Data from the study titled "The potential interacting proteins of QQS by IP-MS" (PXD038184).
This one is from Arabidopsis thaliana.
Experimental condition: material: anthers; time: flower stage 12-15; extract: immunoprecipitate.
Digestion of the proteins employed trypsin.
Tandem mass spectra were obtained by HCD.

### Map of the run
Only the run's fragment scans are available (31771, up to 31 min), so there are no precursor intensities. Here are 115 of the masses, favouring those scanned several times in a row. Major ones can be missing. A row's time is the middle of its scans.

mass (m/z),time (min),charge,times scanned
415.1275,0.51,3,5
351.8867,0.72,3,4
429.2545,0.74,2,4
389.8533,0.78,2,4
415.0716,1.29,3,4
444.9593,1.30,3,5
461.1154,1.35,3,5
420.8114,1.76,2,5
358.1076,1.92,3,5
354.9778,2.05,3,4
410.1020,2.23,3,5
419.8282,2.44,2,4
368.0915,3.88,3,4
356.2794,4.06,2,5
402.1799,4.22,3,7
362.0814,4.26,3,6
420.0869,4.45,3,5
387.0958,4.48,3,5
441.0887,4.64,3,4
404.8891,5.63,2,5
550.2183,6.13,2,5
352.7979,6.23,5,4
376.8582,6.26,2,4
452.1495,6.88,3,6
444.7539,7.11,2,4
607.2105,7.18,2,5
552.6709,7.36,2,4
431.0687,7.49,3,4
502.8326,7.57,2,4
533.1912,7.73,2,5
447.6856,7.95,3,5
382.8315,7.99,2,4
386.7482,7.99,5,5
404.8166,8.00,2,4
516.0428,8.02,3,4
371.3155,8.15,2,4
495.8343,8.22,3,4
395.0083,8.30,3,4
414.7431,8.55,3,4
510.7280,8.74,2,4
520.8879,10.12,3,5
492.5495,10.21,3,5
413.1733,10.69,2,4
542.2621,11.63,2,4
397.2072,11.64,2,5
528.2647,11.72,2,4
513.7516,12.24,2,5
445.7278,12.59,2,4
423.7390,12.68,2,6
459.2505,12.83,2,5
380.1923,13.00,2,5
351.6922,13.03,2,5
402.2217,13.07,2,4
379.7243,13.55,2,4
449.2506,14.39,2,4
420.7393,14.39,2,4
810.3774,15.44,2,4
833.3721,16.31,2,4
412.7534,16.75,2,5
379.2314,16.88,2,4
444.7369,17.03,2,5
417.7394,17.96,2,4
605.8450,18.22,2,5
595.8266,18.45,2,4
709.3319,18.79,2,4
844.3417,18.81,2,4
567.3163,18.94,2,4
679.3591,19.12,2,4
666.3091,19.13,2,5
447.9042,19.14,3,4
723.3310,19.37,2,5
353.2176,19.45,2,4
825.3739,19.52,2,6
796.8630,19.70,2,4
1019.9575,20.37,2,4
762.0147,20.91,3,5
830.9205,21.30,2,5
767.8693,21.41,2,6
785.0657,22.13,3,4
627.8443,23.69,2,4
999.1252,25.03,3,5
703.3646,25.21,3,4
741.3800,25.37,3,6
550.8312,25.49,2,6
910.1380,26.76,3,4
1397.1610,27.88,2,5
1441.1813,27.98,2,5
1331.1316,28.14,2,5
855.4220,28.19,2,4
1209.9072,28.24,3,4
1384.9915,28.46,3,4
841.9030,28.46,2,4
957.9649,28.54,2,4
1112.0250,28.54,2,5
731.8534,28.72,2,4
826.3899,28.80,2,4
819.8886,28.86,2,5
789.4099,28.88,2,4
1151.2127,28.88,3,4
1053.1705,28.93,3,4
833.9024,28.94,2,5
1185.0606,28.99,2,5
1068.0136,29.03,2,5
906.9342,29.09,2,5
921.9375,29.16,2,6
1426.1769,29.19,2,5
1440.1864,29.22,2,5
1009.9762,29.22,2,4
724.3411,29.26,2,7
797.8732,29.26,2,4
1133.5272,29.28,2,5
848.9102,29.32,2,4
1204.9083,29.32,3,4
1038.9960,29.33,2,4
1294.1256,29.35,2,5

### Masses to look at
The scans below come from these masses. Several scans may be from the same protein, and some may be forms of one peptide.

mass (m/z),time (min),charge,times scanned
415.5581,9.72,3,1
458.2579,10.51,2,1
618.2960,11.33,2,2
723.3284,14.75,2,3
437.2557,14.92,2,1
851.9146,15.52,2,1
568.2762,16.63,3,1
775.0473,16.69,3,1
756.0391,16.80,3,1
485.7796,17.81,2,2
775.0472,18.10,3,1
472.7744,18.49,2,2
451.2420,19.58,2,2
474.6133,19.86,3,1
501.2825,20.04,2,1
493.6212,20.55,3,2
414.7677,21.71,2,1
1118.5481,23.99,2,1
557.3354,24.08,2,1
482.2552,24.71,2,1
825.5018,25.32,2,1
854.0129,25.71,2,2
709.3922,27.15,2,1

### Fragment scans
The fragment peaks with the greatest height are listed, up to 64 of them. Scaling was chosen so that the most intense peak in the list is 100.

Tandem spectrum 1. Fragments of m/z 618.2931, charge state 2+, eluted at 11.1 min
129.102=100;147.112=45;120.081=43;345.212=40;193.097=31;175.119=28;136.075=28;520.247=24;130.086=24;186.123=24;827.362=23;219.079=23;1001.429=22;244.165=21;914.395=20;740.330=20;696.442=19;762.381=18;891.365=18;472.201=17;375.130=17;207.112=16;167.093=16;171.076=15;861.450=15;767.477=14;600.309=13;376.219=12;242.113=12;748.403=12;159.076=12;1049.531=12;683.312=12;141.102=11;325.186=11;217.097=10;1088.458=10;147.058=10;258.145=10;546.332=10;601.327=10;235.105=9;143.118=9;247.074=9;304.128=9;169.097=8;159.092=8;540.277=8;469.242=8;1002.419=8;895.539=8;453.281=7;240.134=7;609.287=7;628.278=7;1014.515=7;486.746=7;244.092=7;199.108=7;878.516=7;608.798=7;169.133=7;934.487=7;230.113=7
Explained peaks: 147.11 (y1); 345.21 (y3); 762.38 (y6); 861.45 (y7); 247.07 (b2); 375.13 (b3); 891.37 (b7); 129.10 (y1-H2O); 130.09 (y1-NH3); 486.75 (y8-NH3++); 219.08 (a2); 609.29 (parent-H2O++)
Candidate: DMQVC[Propionamide]KDPTK, probability 70%
Source protein: GDSL esterase/lipase At5g45950 (At5g45950, Q9FJ41), if the peptide is right

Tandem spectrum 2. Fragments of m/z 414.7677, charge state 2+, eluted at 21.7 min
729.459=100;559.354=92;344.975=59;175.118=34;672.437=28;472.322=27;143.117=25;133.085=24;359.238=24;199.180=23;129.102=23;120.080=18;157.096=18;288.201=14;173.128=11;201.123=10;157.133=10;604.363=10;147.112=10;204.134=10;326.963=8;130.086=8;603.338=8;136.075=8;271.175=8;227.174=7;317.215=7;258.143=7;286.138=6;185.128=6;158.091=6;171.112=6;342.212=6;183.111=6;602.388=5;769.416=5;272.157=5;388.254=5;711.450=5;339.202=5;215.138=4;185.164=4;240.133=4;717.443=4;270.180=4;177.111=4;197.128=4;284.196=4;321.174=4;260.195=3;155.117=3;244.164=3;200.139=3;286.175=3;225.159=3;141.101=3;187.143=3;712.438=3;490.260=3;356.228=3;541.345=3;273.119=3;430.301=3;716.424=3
Explained peaks: 175.12 (y1); 288.20 (y2); 359.24 (y3); 472.32 (y4); 559.35 (y5); 672.44 (y6); 729.46 (y7); 157.10 (b2); 270.18 (b3); 158.09 (y1-NH3); 271.18 (y2-NH3); 342.21 (y3-NH3); 711.45 (y7-H2O); 712.44 (y7-NH3); 356.23 (y7-H2O++); 339.20 (b4-H2O); 129.10 (a2); 143.12 (int GL-CO); 157.13 (int IA-CO); 171.11 (int GL); 173.13 (int LS-CO); 183.11 (int LS-H2O); 185.13 (int IA); 201.12 (int LS); 240.13 (int GLS-H2O); 258.14 (int GLS); 272.16 (int SIA)
Candidate: VGLSIAIR, probability 99%
Source protein: Acyl-coenzyme A oxidase 3, peroxisomal (ACX3, P0CZ23)

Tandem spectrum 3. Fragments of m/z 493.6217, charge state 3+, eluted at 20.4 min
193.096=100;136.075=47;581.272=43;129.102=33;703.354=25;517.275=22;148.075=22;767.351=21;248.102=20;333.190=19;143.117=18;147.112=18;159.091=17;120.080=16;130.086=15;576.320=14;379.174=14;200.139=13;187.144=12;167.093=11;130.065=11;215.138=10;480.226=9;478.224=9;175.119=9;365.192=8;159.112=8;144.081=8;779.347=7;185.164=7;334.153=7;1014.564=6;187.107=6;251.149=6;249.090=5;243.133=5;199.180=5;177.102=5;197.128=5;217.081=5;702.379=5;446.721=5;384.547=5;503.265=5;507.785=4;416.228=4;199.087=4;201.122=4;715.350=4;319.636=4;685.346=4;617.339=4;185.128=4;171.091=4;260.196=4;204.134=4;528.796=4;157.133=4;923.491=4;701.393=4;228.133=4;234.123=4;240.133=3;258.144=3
Explained peaks: 147.11 (y1); 260.20 (y2); 617.34 (y4); 1014.56 (y8); 507.79 (y8++); 576.32 (y9++); 384.55 (y9+++); 215.14 (b2); 528.80 (b9++); 129.10 (y1-H2O); 130.09 (y1-NH3); 197.13 (b2-H2O); 187.14 (a2); 136.08 (Imm-Y)
Candidate: LTLHGLVQH[Carbamidomethyl]YIK, probability 75%
Source protein: DEAD-box ATP-dependent RNA helicase 56 (RH56, Q9LFN6) (or a close relative), if the peptide is right

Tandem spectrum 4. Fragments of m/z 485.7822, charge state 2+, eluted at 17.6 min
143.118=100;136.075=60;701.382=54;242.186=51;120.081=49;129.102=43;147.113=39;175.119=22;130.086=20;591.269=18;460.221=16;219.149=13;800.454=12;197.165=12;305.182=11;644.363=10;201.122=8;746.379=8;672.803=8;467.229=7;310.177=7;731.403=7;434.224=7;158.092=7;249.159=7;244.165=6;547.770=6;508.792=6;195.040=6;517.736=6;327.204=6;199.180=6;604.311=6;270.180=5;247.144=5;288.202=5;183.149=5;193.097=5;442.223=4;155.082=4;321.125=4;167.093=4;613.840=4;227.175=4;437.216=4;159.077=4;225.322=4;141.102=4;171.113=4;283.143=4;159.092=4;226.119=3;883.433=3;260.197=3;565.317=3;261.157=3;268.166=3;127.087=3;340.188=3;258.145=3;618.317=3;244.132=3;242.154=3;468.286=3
Explained peaks: 147.11 (y1); 305.18 (y3); 434.22 (y4); 644.36 (y6); 701.38 (y7); 800.45 (y8); 171.11 (b1); 270.18 (b2); 327.20 (b3); 129.10 (y1-H2O); 130.09 (y1-NH3); 201.12 (y2-NH3); 143.12 (a1); 242.19 (a2); 127.09 (int GP-CO); 155.08 (int GP); 159.08 (int SA); 268.17 (int GPL); 340.19 (int PLE)
Candidate: [Carbamidomethyl]-LVGPLESAK, probability 85%
Source protein: GDSL esterase/lipase At5g45950 (At5g45950, Q9FJ41)

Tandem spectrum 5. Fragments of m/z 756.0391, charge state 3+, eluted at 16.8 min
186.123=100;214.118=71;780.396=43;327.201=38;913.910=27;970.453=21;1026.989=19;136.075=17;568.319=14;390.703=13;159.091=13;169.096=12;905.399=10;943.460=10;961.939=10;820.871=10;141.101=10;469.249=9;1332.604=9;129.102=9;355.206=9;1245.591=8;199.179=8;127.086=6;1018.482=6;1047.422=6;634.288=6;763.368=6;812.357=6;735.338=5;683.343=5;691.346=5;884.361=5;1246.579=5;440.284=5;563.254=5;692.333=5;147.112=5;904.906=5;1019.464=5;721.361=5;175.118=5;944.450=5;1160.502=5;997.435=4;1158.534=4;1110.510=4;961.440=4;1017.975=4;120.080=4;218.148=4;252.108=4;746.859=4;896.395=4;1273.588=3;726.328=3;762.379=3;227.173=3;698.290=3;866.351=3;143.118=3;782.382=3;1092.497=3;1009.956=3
Explained peaks: 147.11 (y1); 218.15 (y2); 355.21 (y3); 469.25 (y4); 568.32 (y5); 683.34 (y6); 780.40 (y7); 390.70 (y7++); 943.46 (y8); 1332.60 (y12); 735.34 (y13++); 820.87 (y15++); 913.91 (y16++); 970.45 (y17++); 1026.99 (y18++); 214.12 (b2); 327.20 (b3); 440.28 (b4); 129.10 (y1-H2O); 762.38 (y7-H2O); 763.37 (y7-NH3); 726.33 (y13-H2O++); 812.36 (y15-NH3++); 904.91 (y16-H2O++); 905.40 (y16-NH3++); 961.44 (y17-H2O++); 961.94 (y17-NH3++); 1018.48 (y18-NH3++); 186.12 (a2); 199.18 (int II-CO); 227.17 (int II); 252.11 (int NH); 563.25 (int PDVNH); 634.29 (int PDVNHA); 136.08 (Imm-Y); 159.09 (Imm-W)
Candidate: NVIIWGNHSSSQYPDVNHAK, probability 99%
Source protein: Malate dehydrogenase 1, cytoplasmic (MDH1, P93819)

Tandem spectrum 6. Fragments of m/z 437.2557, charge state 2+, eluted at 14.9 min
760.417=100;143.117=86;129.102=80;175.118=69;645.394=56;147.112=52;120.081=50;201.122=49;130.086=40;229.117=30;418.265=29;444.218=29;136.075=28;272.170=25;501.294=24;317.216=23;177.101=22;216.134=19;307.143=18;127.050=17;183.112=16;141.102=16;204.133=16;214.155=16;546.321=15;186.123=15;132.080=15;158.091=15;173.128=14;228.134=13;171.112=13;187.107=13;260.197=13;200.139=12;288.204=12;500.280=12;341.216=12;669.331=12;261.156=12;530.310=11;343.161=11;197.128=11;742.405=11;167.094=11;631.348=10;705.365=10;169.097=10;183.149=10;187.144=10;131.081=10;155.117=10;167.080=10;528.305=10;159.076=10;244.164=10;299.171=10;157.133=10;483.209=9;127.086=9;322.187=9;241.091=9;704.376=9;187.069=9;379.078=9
Explained peaks: 147.11 (y1); 260.20 (y2); 317.22 (y3); 418.27 (y4); 546.32 (y5); 645.39 (y6); 760.42 (y7); 229.12 (b2); 129.10 (y1-H2O); 130.09 (y1-NH3); 528.31 (y5-H2O); 742.41 (y7-H2O); 201.12 (a2); 343.16 (int DVQ)
Candidate: IDVQTGIK, probability 99%
Source protein: Alkaline/neutral invertase A, mitochondrial (INVA, Q9FXA8) (or a close relative)

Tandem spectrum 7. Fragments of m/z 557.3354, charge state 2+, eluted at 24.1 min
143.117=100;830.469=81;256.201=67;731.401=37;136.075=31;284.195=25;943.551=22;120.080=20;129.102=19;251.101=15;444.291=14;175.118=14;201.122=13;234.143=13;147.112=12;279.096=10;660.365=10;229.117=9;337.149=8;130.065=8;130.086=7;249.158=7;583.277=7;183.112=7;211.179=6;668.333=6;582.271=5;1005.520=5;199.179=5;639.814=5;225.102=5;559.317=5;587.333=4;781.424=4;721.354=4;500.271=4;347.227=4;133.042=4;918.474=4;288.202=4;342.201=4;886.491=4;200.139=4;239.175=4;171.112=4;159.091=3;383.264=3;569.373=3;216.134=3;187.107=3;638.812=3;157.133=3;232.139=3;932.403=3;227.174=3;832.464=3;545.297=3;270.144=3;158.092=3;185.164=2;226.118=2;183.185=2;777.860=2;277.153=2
Explained peaks: 175.12 (y1); 232.14 (y2); 444.29 (y4); 559.32 (y5); 660.37 (y6); 731.40 (y7); 830.47 (y8); 943.55 (y9); 171.11 (b1); 284.20 (b2); 383.26 (b3); 158.09 (y1-NH3); 143.12 (a1); 256.20 (a2); 201.12 (int DL-CO); 229.12 (int DL)
Candidate: [Carbamidomethyl]-ILVATDLVGR, probability 85%
Source protein: DEAD-box ATP-dependent RNA helicase 56 (RH56, Q9LFN6) (or a close relative)

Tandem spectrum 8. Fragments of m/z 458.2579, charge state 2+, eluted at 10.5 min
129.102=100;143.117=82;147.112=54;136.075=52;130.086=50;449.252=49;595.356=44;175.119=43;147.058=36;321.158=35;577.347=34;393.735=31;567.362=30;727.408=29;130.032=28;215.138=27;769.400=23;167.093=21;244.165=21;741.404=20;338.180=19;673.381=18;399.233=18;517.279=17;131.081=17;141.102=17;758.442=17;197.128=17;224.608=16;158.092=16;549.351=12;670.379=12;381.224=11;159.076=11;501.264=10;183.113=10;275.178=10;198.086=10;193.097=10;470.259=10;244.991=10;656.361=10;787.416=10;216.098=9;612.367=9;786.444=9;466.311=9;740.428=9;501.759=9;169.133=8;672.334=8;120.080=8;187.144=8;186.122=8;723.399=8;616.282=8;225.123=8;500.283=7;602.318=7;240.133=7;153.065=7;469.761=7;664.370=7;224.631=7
Explained peaks: 147.11 (y1); 321.16 (y2); 517.28 (y4); 673.38 (y5); 393.74 (y6++); 399.23 (b3); 595.36 (b5); 769.40 (b6); 129.10 (y1-H2O); 130.09 (y1-NH3); 225.12 (b2-H2O); 381.22 (b3-H2O); 240.13 (b4-NH3++); 577.35 (b5-H2O); 215.14 (a2); 567.36 (a5); 741.40 (a6); 449.25 (parent-H2O++); 466.31 (int IRPV)
Candidate: EIRPVC[Propionamide]K, probability 90%
Source protein: DEAD-box ATP-dependent RNA helicase 56 (RH56, Q9LFN6)

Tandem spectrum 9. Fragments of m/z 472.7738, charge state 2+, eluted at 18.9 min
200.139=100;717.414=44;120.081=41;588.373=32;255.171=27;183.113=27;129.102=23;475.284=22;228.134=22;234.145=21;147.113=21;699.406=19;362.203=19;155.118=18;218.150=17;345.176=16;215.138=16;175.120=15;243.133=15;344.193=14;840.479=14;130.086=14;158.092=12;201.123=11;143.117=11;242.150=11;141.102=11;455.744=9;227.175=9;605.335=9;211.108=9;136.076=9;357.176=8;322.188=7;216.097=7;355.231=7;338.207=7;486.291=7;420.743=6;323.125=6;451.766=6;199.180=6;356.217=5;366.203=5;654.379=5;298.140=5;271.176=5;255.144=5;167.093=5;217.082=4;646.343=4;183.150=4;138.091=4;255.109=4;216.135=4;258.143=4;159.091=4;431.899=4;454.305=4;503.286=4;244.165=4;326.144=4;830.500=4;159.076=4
Explained peaks: 147.11 (y1); 234.15 (y2); 362.20 (y3); 475.28 (y4); 588.37 (y5); 717.41 (y6); 830.50 (y7); 228.13 (b2); 357.18 (b3); 129.10 (y1-H2O); 130.09 (y1-NH3); 216.14 (y2-H2O); 344.19 (y3-H2O); 345.18 (y3-NH3); 699.41 (y6-H2O); 211.11 (b2-NH3); 200.14 (a2); 199.18 (int LL-CO); 215.14 (int LE-CO); 216.10 (int QS); 227.18 (int LL); 242.15 (int LQ); 243.13 (int LE); 338.21 (int LEL-H2O); 355.23 (int LLQ); 356.22 (int LEL)
Candidate: NLELLQSK, probability 99%
Source protein: GDSL esterase/lipase At5g45950 (At5g45950, Q9FJ41)

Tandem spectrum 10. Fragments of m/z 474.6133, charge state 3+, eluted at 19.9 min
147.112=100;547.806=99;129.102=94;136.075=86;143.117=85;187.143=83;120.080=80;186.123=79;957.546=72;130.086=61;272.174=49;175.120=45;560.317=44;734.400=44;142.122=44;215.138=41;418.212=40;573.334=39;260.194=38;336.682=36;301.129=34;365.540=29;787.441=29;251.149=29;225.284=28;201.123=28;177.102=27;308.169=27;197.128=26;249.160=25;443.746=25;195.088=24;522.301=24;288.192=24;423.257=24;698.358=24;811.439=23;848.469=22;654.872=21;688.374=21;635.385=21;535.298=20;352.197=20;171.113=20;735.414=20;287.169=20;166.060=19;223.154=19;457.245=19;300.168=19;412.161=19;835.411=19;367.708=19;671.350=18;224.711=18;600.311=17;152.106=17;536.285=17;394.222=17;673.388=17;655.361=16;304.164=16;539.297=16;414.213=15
Explained peaks: 147.11 (y1); 260.19 (y2); 423.26 (y3); 560.32 (y4); 688.37 (y5); 787.44 (y6); 394.22 (y6++); 957.55 (y8); 547.81 (y9++); 365.54 (y9+++); 654.87 (y11++); 215.14 (b2); 522.30 (b5); 635.39 (b6); 129.10 (y1-H2O); 130.09 (y1-NH3); 671.35 (y5-NH3); 539.30 (y9-NH3++); 197.13 (b2-H2O); 187.14 (a2); 308.17 (int LHG); 352.20 (int TLH); 414.21 (int HYI); 136.08 (Imm-Y)
Candidate: LTLHGLVQHYIK, probability 99%
Source protein: DEAD-box ATP-dependent RNA helicase 56 (RH56, Q9LFN6) (or a close relative)

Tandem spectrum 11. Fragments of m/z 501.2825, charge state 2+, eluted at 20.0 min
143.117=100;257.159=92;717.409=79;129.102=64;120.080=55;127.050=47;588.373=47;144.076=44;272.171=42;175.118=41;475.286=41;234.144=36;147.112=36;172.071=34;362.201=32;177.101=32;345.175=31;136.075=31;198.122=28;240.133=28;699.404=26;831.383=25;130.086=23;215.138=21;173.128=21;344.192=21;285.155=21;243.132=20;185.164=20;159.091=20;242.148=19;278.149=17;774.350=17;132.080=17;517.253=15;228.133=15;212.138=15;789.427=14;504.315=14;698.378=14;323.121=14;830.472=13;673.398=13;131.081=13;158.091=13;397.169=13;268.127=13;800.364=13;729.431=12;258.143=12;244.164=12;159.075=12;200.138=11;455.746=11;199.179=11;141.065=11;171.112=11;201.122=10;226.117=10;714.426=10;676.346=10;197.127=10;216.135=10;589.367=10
Against scan 9, the neutral mass is about 57.02 Da heavier. Recurring here: scan 9's y1, y2, y3, y4, y5 and y6. Shifted by that mass: that scan's b2 to 285.16.
Explained peaks: 147.11 (y1); 234.14 (y2); 362.20 (y3); 475.29 (y4); 588.37 (y5); 717.41 (y6); 172.07 (b1); 285.16 (b2); 129.10 (y1-H2O); 130.09 (y1-NH3); 216.14 (y2-H2O); 344.19 (y3-H2O); 345.18 (y3-NH3); 699.40 (y6-H2O); 268.13 (b2-NH3); 397.17 (b3-NH3); 144.08 (a1); 257.16 (a2)
Candidate: [Carbamidomethyl]-NLELLQSK, probability 80%
Source protein: GDSL esterase/lipase At5g45950 (At5g45950, Q9FJ41), if the peptide is right

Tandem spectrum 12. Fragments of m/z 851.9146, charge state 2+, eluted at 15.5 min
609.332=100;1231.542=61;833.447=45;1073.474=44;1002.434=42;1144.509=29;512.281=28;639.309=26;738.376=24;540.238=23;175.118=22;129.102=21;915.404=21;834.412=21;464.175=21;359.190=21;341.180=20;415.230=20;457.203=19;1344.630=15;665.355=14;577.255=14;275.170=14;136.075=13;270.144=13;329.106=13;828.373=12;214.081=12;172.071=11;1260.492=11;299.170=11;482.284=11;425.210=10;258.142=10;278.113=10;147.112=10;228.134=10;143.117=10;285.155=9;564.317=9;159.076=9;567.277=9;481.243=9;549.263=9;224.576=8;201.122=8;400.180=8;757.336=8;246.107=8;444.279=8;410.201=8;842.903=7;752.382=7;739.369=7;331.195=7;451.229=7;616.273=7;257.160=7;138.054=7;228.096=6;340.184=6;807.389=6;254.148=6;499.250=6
Explained peaks: 175.12 (y1); 482.28 (y3); 757.34 (y5); 828.37 (y6); 915.40 (y7); 1002.43 (y8); 1073.47 (y9); 1144.51 (y10); 1231.54 (y11); 616.27 (y11++); 1344.63 (y12); 201.12 (b2); 359.19 (b4); 270.14 (b3-H2O); 341.18 (b4-H2O); 331.20 (a4); 842.90 (parent-H2O++); 228.10 (int SSA-H2O); 246.11 (int SSA)
Candidate: LSSALSAASSAC[Carbamidomethyl]DH[Carbamidomethyl]IR, probability 70%
Source protein: Malate dehydrogenase 1, cytoplasmic (MDH1, P93819) (or a close relative), if the peptide is right

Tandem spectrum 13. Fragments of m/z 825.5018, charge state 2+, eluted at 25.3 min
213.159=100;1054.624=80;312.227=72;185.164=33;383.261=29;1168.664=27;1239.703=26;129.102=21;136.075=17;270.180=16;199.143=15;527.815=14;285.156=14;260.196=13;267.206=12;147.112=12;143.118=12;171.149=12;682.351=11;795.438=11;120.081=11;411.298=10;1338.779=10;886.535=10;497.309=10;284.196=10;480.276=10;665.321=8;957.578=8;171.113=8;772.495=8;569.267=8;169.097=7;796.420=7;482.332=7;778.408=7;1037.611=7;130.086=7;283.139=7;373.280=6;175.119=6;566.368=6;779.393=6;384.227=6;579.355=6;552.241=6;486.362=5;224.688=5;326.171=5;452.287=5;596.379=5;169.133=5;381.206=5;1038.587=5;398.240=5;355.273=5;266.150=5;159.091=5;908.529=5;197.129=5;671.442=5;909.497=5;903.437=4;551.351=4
Explained peaks: 147.11 (y1); 260.20 (y2); 373.28 (y3); 486.36 (y4); 671.44 (y6); 772.50 (y7); 886.54 (y8); 957.58 (y9); 1054.62 (y10); 527.82 (y10++); 1168.66 (y11); 1239.70 (y12); 1338.78 (y13); 213.16 (b2); 312.23 (b3); 411.30 (b4); 482.33 (b5); 596.38 (b6); 129.10 (y1-H2O); 130.09 (y1-NH3); 579.36 (b6-NH3); 185.16 (a2); 143.12 (int VA-CO); 169.10 (int PA); 171.11 (int VA); 171.15 (int VV-CO); 199.14 (int VV); 270.18 (int VVA); 283.14 (int ANP); 285.16 (int VAN); 569.27 (int PANTNA)
Candidate: VLVVANPANTNALILK, probability 99%
Source protein: Malate dehydrogenase 1, cytoplasmic (MDH1, P93819) (or a close relative)

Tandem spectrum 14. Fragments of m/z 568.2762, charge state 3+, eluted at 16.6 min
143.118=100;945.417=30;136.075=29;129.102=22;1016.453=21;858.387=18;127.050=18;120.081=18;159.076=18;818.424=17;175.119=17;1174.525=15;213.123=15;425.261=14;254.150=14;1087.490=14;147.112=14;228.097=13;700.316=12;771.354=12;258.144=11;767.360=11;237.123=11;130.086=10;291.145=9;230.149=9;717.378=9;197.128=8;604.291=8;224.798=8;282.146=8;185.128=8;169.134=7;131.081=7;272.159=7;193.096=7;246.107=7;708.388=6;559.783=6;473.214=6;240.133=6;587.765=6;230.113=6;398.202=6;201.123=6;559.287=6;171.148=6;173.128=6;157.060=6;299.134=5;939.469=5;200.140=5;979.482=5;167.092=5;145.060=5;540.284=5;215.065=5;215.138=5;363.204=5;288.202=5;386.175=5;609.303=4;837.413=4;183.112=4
Explained peaks: 175.12 (y1); 288.20 (y2); 425.26 (y3); 540.28 (y4); 700.32 (y5); 771.35 (y6); 858.39 (y7); 945.42 (y8); 473.21 (y8++); 1016.45 (y9); 1087.49 (y10); 1174.53 (y11); 587.77 (y11++); 258.14 (b2); 240.13 (b2-H2O); 398.20 (b4-H2O); 143.12 (a1); 230.15 (a2); 131.08 (int SA-CO); 159.08 (int SA); 173.13 (int LS-CO); 183.11 (int LS-H2O); 185.13 (int AL); 201.12 (int LS); 228.10 (int SSA-H2O); 230.11 (int SAA); 246.11 (int SSA); 254.15 (int SAL-H2O); 272.16 (int SAL)
Candidate: [Carbamidomethyl]-LSSALSAASSAC[Carbamidomethyl]DHIR, probability 70%
Source protein: Malate dehydrogenase 1, cytoplasmic (MDH1, P93819) (or a close relative), if the peptide is right

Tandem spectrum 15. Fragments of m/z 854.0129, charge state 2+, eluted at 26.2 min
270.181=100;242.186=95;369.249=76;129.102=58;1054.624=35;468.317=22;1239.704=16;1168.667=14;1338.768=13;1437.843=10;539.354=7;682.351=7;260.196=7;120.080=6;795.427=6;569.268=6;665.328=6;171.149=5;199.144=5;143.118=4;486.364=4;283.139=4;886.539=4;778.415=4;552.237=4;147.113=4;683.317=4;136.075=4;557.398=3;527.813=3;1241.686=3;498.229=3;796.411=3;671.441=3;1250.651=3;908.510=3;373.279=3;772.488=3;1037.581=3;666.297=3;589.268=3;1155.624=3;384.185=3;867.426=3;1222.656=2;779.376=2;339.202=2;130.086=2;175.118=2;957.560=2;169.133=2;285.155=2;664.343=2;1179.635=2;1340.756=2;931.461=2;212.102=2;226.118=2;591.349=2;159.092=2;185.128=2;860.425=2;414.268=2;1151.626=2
Compared with scan 13, this peptide measures about 57.02 Da heavier. The peaks in common include that scan's y6, y7, y8, y10, y10++, y11, y12 and y13. Shifted by that mass: scan 13's b2 to 270.18, b3 to 369.25, b4 to 468.32, b5 to 539.35.
Explained peaks: 147.11 (y1); 260.20 (y2); 373.28 (y3); 486.36 (y4); 557.40 (y5); 671.44 (y6); 772.49 (y7); 886.54 (y8); 1054.62 (y10); 527.81 (y10++); 1168.67 (y11); 1239.70 (y12); 1338.77 (y13); 1437.84 (y14); 270.18 (b2); 369.25 (b3); 468.32 (b4); 539.35 (b5); 130.09 (y1-NH3); 129.10 (a1); 242.19 (a2); 171.15 (int VV-CO); 185.13 (int AL); 199.14 (int VV); 212.10 (int NP); 283.14 (int ANP); 285.16 (int VAN); 384.19 (int PANT); 498.23 (int PANTN); 569.27 (int PANTNA)
Candidate: [Carbamidomethyl]-VLVVANPANTNALILK, probability 75%
Source protein: Malate dehydrogenase 1, cytoplasmic (MDH1, P93819) (or a close relative), if the peptide is right

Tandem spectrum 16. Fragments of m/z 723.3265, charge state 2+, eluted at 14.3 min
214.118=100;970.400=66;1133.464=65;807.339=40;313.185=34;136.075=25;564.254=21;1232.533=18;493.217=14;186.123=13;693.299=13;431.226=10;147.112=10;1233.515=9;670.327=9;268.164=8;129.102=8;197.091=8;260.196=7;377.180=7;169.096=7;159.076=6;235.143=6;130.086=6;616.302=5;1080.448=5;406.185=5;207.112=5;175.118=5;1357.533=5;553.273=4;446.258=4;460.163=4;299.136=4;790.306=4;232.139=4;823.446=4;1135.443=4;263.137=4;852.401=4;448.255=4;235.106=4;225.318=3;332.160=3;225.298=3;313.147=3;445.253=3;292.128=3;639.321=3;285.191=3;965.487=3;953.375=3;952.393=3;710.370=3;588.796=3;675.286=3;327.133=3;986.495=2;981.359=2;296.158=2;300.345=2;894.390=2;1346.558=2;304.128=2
Explained peaks: 175.12 (y1); 232.14 (y2); 406.19 (y3); 493.22 (y4); 564.25 (y5); 693.30 (y6); 807.34 (y7); 970.40 (y8); 1133.46 (y9); 1232.53 (y10); 214.12 (b2); 313.19 (b3); 675.29 (y6-H2O); 790.31 (y7-NH3); 952.39 (y8-H2O); 953.38 (y8-NH3); 197.09 (b2-NH3); 296.16 (b3-NH3); 186.12 (a2); 285.19 (a3); 159.08 (int AS); 235.14 (int VY-CO); 263.14 (int VY); 299.14 (int YY-CO); 327.13 (int YY); 377.18 (int NVY); 136.08 (Imm-Y)
Candidate: VNVYYNEASC[Propionamide]GR, probability 90%
Source protein: Tubulin beta-8 chain (TUBB8, P29516) (or a close relative)

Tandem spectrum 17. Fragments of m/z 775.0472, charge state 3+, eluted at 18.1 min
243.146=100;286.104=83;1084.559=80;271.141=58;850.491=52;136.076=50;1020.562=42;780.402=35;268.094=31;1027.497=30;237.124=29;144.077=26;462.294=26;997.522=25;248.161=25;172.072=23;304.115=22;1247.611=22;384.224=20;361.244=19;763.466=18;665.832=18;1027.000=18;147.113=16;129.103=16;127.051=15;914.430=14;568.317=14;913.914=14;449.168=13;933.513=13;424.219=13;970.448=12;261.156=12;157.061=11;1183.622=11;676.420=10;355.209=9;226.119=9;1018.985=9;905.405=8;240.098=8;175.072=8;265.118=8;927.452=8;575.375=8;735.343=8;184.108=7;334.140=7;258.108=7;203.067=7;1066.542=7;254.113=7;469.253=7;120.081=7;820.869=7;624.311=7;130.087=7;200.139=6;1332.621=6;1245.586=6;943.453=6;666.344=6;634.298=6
Compared with scan 5, the neutral mass is about 57.02 Da heavier. The peaks in common include scan 5's y5, y7, y12, y13++, y15++, y16++, y17++ and y18++. Shifted by that mass: that scan's b2 to 271.14, b3 to 384.22.
Explained peaks: 147.11 (y1); 355.21 (y3); 469.25 (y4); 568.32 (y5); 780.40 (y7); 1245.59 (y11); 1332.62 (y12); 735.34 (y13++); 820.87 (y15++); 913.91 (y16++); 970.45 (y17++); 1027.00 (y18++); 172.07 (b1); 271.14 (b2); 384.22 (b3); 129.10 (y1-H2O); 130.09 (y1-NH3); 200.14 (y2-H2O); 905.41 (y16-NH3++); 254.11 (b2-NH3); 144.08 (a1); 243.15 (a2); 634.30 (int PDVNHA); 136.08 (Imm-Y); 1027.50 (y18++ M+1)
Candidate: [Carbamidomethyl]-NVIIWGNHSSSQYPDVNHAK, probability 85%
Source protein: Malate dehydrogenase 1, cytoplasmic (MDH1, P93819)

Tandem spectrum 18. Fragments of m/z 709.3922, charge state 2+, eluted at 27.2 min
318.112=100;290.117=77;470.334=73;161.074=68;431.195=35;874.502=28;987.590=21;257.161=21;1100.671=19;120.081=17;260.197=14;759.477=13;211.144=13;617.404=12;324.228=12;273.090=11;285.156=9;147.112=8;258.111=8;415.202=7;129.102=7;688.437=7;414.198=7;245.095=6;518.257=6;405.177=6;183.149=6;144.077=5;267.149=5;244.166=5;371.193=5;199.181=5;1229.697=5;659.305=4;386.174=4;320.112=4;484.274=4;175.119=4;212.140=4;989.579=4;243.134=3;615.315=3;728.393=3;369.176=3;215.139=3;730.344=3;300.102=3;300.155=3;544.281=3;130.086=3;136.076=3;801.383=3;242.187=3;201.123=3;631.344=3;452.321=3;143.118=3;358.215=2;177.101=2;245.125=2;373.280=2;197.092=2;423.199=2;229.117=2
Explained peaks: 147.11 (y1); 260.20 (y2); 373.28 (y3); 470.33 (y4); 617.40 (y5); 688.44 (y6); 759.48 (y7); 874.50 (y8); 987.59 (y9); 1100.67 (y10); 318.11 (b2); 431.20 (b3); 544.28 (b4); 659.31 (b5); 730.34 (b6); 801.38 (b7); 129.10 (y1-H2O); 130.09 (y1-NH3); 242.19 (y2-H2O); 452.32 (y4-H2O); 300.10 (b2-H2O); 161.07 (a1); 290.12 (a2); 183.15 (int PL-CO); 201.12 (int ID-CO); 211.14 (int PL); 215.14 (int EL-CO); 229.12 (int ID); 243.13 (int EL); 258.11 (int DAA); 300.16 (int IDA); 324.23 (int PLL); 358.22 (int FPL); 371.19 (int IDAA); 405.18 (int DAAF); 120.08 (Imm-F)
Candidate: [Carbamidomethyl]-MELIDAAFPLLK, probability 60%; ME[Carbamidomethyl]LIDAAFPLLK, probability 10%
The peaks do not settle the modification site.
Source protein: Malate dehydrogenase 1, cytoplasmic (MDH1, P93819), if the peptide is right

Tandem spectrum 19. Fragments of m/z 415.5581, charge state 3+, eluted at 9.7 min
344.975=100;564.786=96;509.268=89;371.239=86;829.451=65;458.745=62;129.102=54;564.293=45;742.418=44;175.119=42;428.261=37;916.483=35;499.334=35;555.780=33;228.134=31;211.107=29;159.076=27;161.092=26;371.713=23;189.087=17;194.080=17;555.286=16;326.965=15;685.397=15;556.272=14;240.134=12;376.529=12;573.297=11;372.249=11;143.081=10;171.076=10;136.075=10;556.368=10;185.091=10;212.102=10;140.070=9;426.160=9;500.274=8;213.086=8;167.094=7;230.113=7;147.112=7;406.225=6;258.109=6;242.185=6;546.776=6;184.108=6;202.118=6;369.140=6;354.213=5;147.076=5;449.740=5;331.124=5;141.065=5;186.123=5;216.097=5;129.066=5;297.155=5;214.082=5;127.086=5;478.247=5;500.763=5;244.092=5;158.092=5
Explained peaks: 175.12 (y1); 371.24 (y3); 186.12 (y3++); 499.33 (y4); 685.40 (y5); 742.42 (y6); 371.71 (y6++); 829.45 (y7); 916.48 (y8); 458.75 (y8++); 509.27 (y9++); 573.30 (y10++); 228.13 (b2); 158.09 (y1-NH3); 354.21 (y3-NH3); 406.23 (y7-H2O++); 449.74 (y8-H2O++); 564.29 (y10-H2O++); 564.79 (y10-NH3++); 211.11 (b2-NH3); 161.09 (int TS-CO); 171.08 (int TS-H2O); 189.09 (int TS); 202.12 (int QT-CO); 212.10 (int QT-H2O); 216.10 (int GE[Carbamidomethyl]-CO); 230.11 (int QT); 244.09 (int GE[Carbamidomethyl]); 331.12 (int SGE[Carbamidomethyl])
Candidate: VQTSSGE[Carbamidomethyl]KPVR, probability 75%
Source protein: Malate dehydrogenase 1, cytoplasmic (MDH1, P93819), if the peptide is right

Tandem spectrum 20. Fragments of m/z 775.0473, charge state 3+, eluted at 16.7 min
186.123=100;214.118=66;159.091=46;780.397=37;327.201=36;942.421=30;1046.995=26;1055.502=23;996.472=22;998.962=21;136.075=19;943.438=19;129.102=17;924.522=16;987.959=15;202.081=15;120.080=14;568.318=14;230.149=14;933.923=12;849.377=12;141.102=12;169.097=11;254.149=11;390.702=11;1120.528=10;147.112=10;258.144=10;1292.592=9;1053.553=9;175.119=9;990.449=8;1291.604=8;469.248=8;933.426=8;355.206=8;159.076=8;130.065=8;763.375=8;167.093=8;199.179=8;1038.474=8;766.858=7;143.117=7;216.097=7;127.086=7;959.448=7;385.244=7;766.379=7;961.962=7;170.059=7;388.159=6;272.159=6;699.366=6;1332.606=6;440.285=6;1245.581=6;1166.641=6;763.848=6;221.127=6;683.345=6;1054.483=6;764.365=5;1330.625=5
Same precursor as scan 17. A modification may sit on another residue here, which would move the fragments between the two sites. Recurring here: that scan's y1, y3, y4, y5, y7, y11 and y12.
Explained peaks: 147.11 (y1); 355.21 (y3); 469.25 (y4); 568.32 (y5); 683.35 (y6); 780.40 (y7); 390.70 (y7++); 1245.58 (y11); 1332.61 (y12); 763.85 (y13++); 849.38 (y15++); 942.42 (y16++); 998.96 (y17++); 1055.50 (y18++); 214.12 (b2); 327.20 (b3); 440.29 (b4); 129.10 (y1-H2O); 763.38 (y7-NH3); 1054.48 (y9-NH3); 990.45 (y17-NH3++); 1047.00 (y18-NH3++); 186.12 (a2); 216.10 (int SQ); 136.08 (Imm-Y); 159.09 (Imm-W)
Candidate: NVIIWGNH[Carbamidomethyl]SSSQYPDVNHAK, probability 75%
Source protein: Malate dehydrogenase 1, cytoplasmic (MDH1, P93819), if the peptide is right

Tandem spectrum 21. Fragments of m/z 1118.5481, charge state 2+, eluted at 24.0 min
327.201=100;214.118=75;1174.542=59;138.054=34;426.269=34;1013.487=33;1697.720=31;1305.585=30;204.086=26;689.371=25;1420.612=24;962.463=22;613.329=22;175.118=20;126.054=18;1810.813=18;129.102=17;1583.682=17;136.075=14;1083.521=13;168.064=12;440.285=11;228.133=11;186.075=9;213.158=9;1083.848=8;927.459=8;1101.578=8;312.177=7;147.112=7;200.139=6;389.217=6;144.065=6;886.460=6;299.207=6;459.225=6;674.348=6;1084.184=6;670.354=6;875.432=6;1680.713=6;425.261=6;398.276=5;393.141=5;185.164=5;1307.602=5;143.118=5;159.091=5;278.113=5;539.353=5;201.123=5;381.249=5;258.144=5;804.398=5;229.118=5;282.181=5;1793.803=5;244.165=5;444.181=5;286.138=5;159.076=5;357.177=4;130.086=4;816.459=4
Explained peaks: 175.12 (y1); 312.18 (y2); 425.26 (y3); 689.37 (y5); 804.40 (y6); 875.43 (y7); 962.46 (y8); 1174.54 (y10); 1305.59 (y11); 1420.61 (y12); 1583.68 (y13); 1697.72 (y14); 1810.81 (y15); 214.12 (b2); 327.20 (b3); 426.27 (b4); 539.35 (b5); 816.46 (b7); 1793.80 (b16-H2O); 299.21 (a3); 398.28 (a4); 159.08 (int SA); 185.16 (int IV-CO); 200.14 (int NI-CO); 213.16 (int IV); 228.13 (int NI); 278.11 (int NY); 393.14 (int NYD); 440.29 (int NIVI); 136.08 (Imm-Y)
Candidate: VNIVINYDMPDSADTYLHR, probability 90%
Source protein: DEAD-box ATP-dependent RNA helicase 56 (RH56, Q9LFN6) (or a close relative)

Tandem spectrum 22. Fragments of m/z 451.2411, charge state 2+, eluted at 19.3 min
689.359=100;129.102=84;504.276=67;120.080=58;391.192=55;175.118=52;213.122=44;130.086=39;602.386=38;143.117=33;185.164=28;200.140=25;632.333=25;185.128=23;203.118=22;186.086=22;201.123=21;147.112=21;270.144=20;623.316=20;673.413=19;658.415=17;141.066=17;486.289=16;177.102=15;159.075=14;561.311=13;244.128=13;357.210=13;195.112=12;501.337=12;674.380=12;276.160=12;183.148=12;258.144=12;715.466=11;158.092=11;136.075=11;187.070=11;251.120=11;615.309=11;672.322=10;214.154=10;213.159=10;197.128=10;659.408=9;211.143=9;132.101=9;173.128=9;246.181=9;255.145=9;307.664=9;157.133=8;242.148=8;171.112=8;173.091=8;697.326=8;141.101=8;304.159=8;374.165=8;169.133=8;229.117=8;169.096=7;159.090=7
Explained peaks: 175.12 (y1); 304.16 (y2); 391.19 (y3); 504.28 (y4); 632.33 (y5); 689.36 (y6); 213.12 (b2); 270.14 (b3); 158.09 (y1-NH3); 374.17 (y3-NH3); 244.13 (y4-NH3++); 615.31 (y5-NH3); 307.66 (y5-H2O++); 672.32 (y6-NH3); 195.11 (b2-H2O); 185.13 (a2); 242.15 (a3)
Candidate: [Formyl]-ALGQISER, probability 85%
Source protein: Malate dehydrogenase 1, cytoplasmic (MDH1, P93819)

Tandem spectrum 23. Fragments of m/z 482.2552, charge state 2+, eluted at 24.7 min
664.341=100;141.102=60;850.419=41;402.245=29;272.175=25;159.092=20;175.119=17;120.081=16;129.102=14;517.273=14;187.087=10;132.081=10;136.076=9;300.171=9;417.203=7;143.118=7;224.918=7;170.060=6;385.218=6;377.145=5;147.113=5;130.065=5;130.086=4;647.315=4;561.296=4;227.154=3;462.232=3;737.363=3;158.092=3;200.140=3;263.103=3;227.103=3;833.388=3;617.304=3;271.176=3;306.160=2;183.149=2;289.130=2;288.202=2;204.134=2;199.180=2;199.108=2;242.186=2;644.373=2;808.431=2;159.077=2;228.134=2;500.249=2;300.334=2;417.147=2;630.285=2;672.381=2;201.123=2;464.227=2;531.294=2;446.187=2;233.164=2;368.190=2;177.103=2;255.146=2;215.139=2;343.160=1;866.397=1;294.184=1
Explained peaks: 175.12 (y1); 288.20 (y2); 402.25 (y3); 517.27 (y4); 664.34 (y5); 850.42 (y6); 300.17 (b2); 158.09 (y1-NH3); 271.18 (y2-NH3); 385.22 (y3-NH3); 500.25 (y4-NH3); 647.32 (y5-NH3); 833.39 (y6-NH3); 417.20 (y6-NH3++); 272.18 (a2); 200.14 (int NL-CO); 228.13 (int NL); 263.10 (int FD); 343.16 (int DNL); 377.15 (int FDN); 120.08 (Imm-F); 159.09 (Imm-W)
Candidate: IWFDNLR, probability 99%
Source protein: Acyl-coenzyme A oxidase 3, peroxisomal (ACX3, P0CZ23) (or a close relative)

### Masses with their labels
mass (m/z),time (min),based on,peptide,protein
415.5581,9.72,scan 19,VQTSSGE[Carbamidomethyl]KPVR (uncertain),"MDH1, if the peptide is right"
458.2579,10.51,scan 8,EIRPVC[Propionamide]K,RH56
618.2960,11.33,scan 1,DMQVC[Propionamide]KDPTK (uncertain),"At5g45950, if the peptide is right"
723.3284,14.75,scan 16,VNVYYNEASC[Propionamide]GR,TUBB8 (or a close relative)
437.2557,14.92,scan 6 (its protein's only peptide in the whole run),IDVQTGIK,INVA (or a close relative) (rests on one peptide)
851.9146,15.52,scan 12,LSSALSAASSAC[Carbamidomethyl]DH[Carbamidomethyl]IR (uncertain),"MDH1 (or a close relative), if the peptide is right"
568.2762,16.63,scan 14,[Carbamidomethyl]-LSSALSAASSAC[Carbamidomethyl]DHIR (uncertain),"MDH1 (or a close relative), if the peptide is right"
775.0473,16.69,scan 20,NVIIWGNH[Carbamidomethyl]SSSQYPDVNHAK (uncertain),"MDH1, if the peptide is right"
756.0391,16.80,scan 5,NVIIWGNHSSSQYPDVNHAK,MDH1
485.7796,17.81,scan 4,[Carbamidomethyl]-LVGPLESAK,At5g45950
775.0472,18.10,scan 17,[Carbamidomethyl]-NVIIWGNHSSSQYPDVNHAK,MDH1
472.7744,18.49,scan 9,NLELLQSK,At5g45950
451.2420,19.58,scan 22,[Formyl]-ALGQISER,MDH1
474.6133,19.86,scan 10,LTLHGLVQHYIK,RH56 (or a close relative)
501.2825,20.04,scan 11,[Carbamidomethyl]-NLELLQSK (uncertain),"At5g45950, if the peptide is right"
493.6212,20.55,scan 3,LTLHGLVQH[Carbamidomethyl]YIK (uncertain),"RH56 (or a close relative), if the peptide is right"
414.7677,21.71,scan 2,VGLSIAIR,ACX3
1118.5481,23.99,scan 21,VNIVINYDMPDSADTYLHR,RH56 (or a close relative)
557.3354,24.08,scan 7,[Carbamidomethyl]-ILVATDLVGR,RH56 (or a close relative)
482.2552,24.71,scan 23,IWFDNLR,ACX3 (or a close relative)
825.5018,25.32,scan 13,VLVVANPANTNALILK,MDH1 (or a close relative)
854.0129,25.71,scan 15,[Carbamidomethyl]-VLVVANPANTNALILK (uncertain),"MDH1 (or a close relative), if the peptide is right"
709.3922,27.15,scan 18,[Carbamidomethyl]-MELIDAAFPLLK (uncertain),"MDH1, if the peptide is right"

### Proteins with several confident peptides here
- Scans 2 and 23: 2 peptides of Acyl-coenzyme A oxidase 3, peroxisomal (ACX3, P0CZ23). These scans cover residues 289-295 and 349-356 of its 675 residues. 1 of the peptides could also come from a close relative.
- Scans 4 and 9: 2 peptides of GDSL esterase/lipase At5g45950 (At5g45950, Q9FJ41). These scans cover residues 156-164 and 263-270 of its 357 residues. Scans 1 and 11 may belong here too.
- Scans 5, 13, 17 and 22: 3 peptides of Malate dehydrogenase 1, cytoplasmic (MDH1, P93819). These scans cover residues 127-142, 164-171 and 181-200 of its 332 residues. 1 of the peptides could also come from a close relative. Scans 12, 14, 15, 18, 19 and 20 may belong here too.
- Scans 7, 8, 10 and 21: 4 peptides of DEAD-box ATP-dependent RNA helicase 56 (RH56, Q9LFN6). These scans cover residues 235-241, 258-269, 341-350 and 357-375 of its 427 residues. 3 of the peptides could also come from a close relative. Scan 3 may belong here too.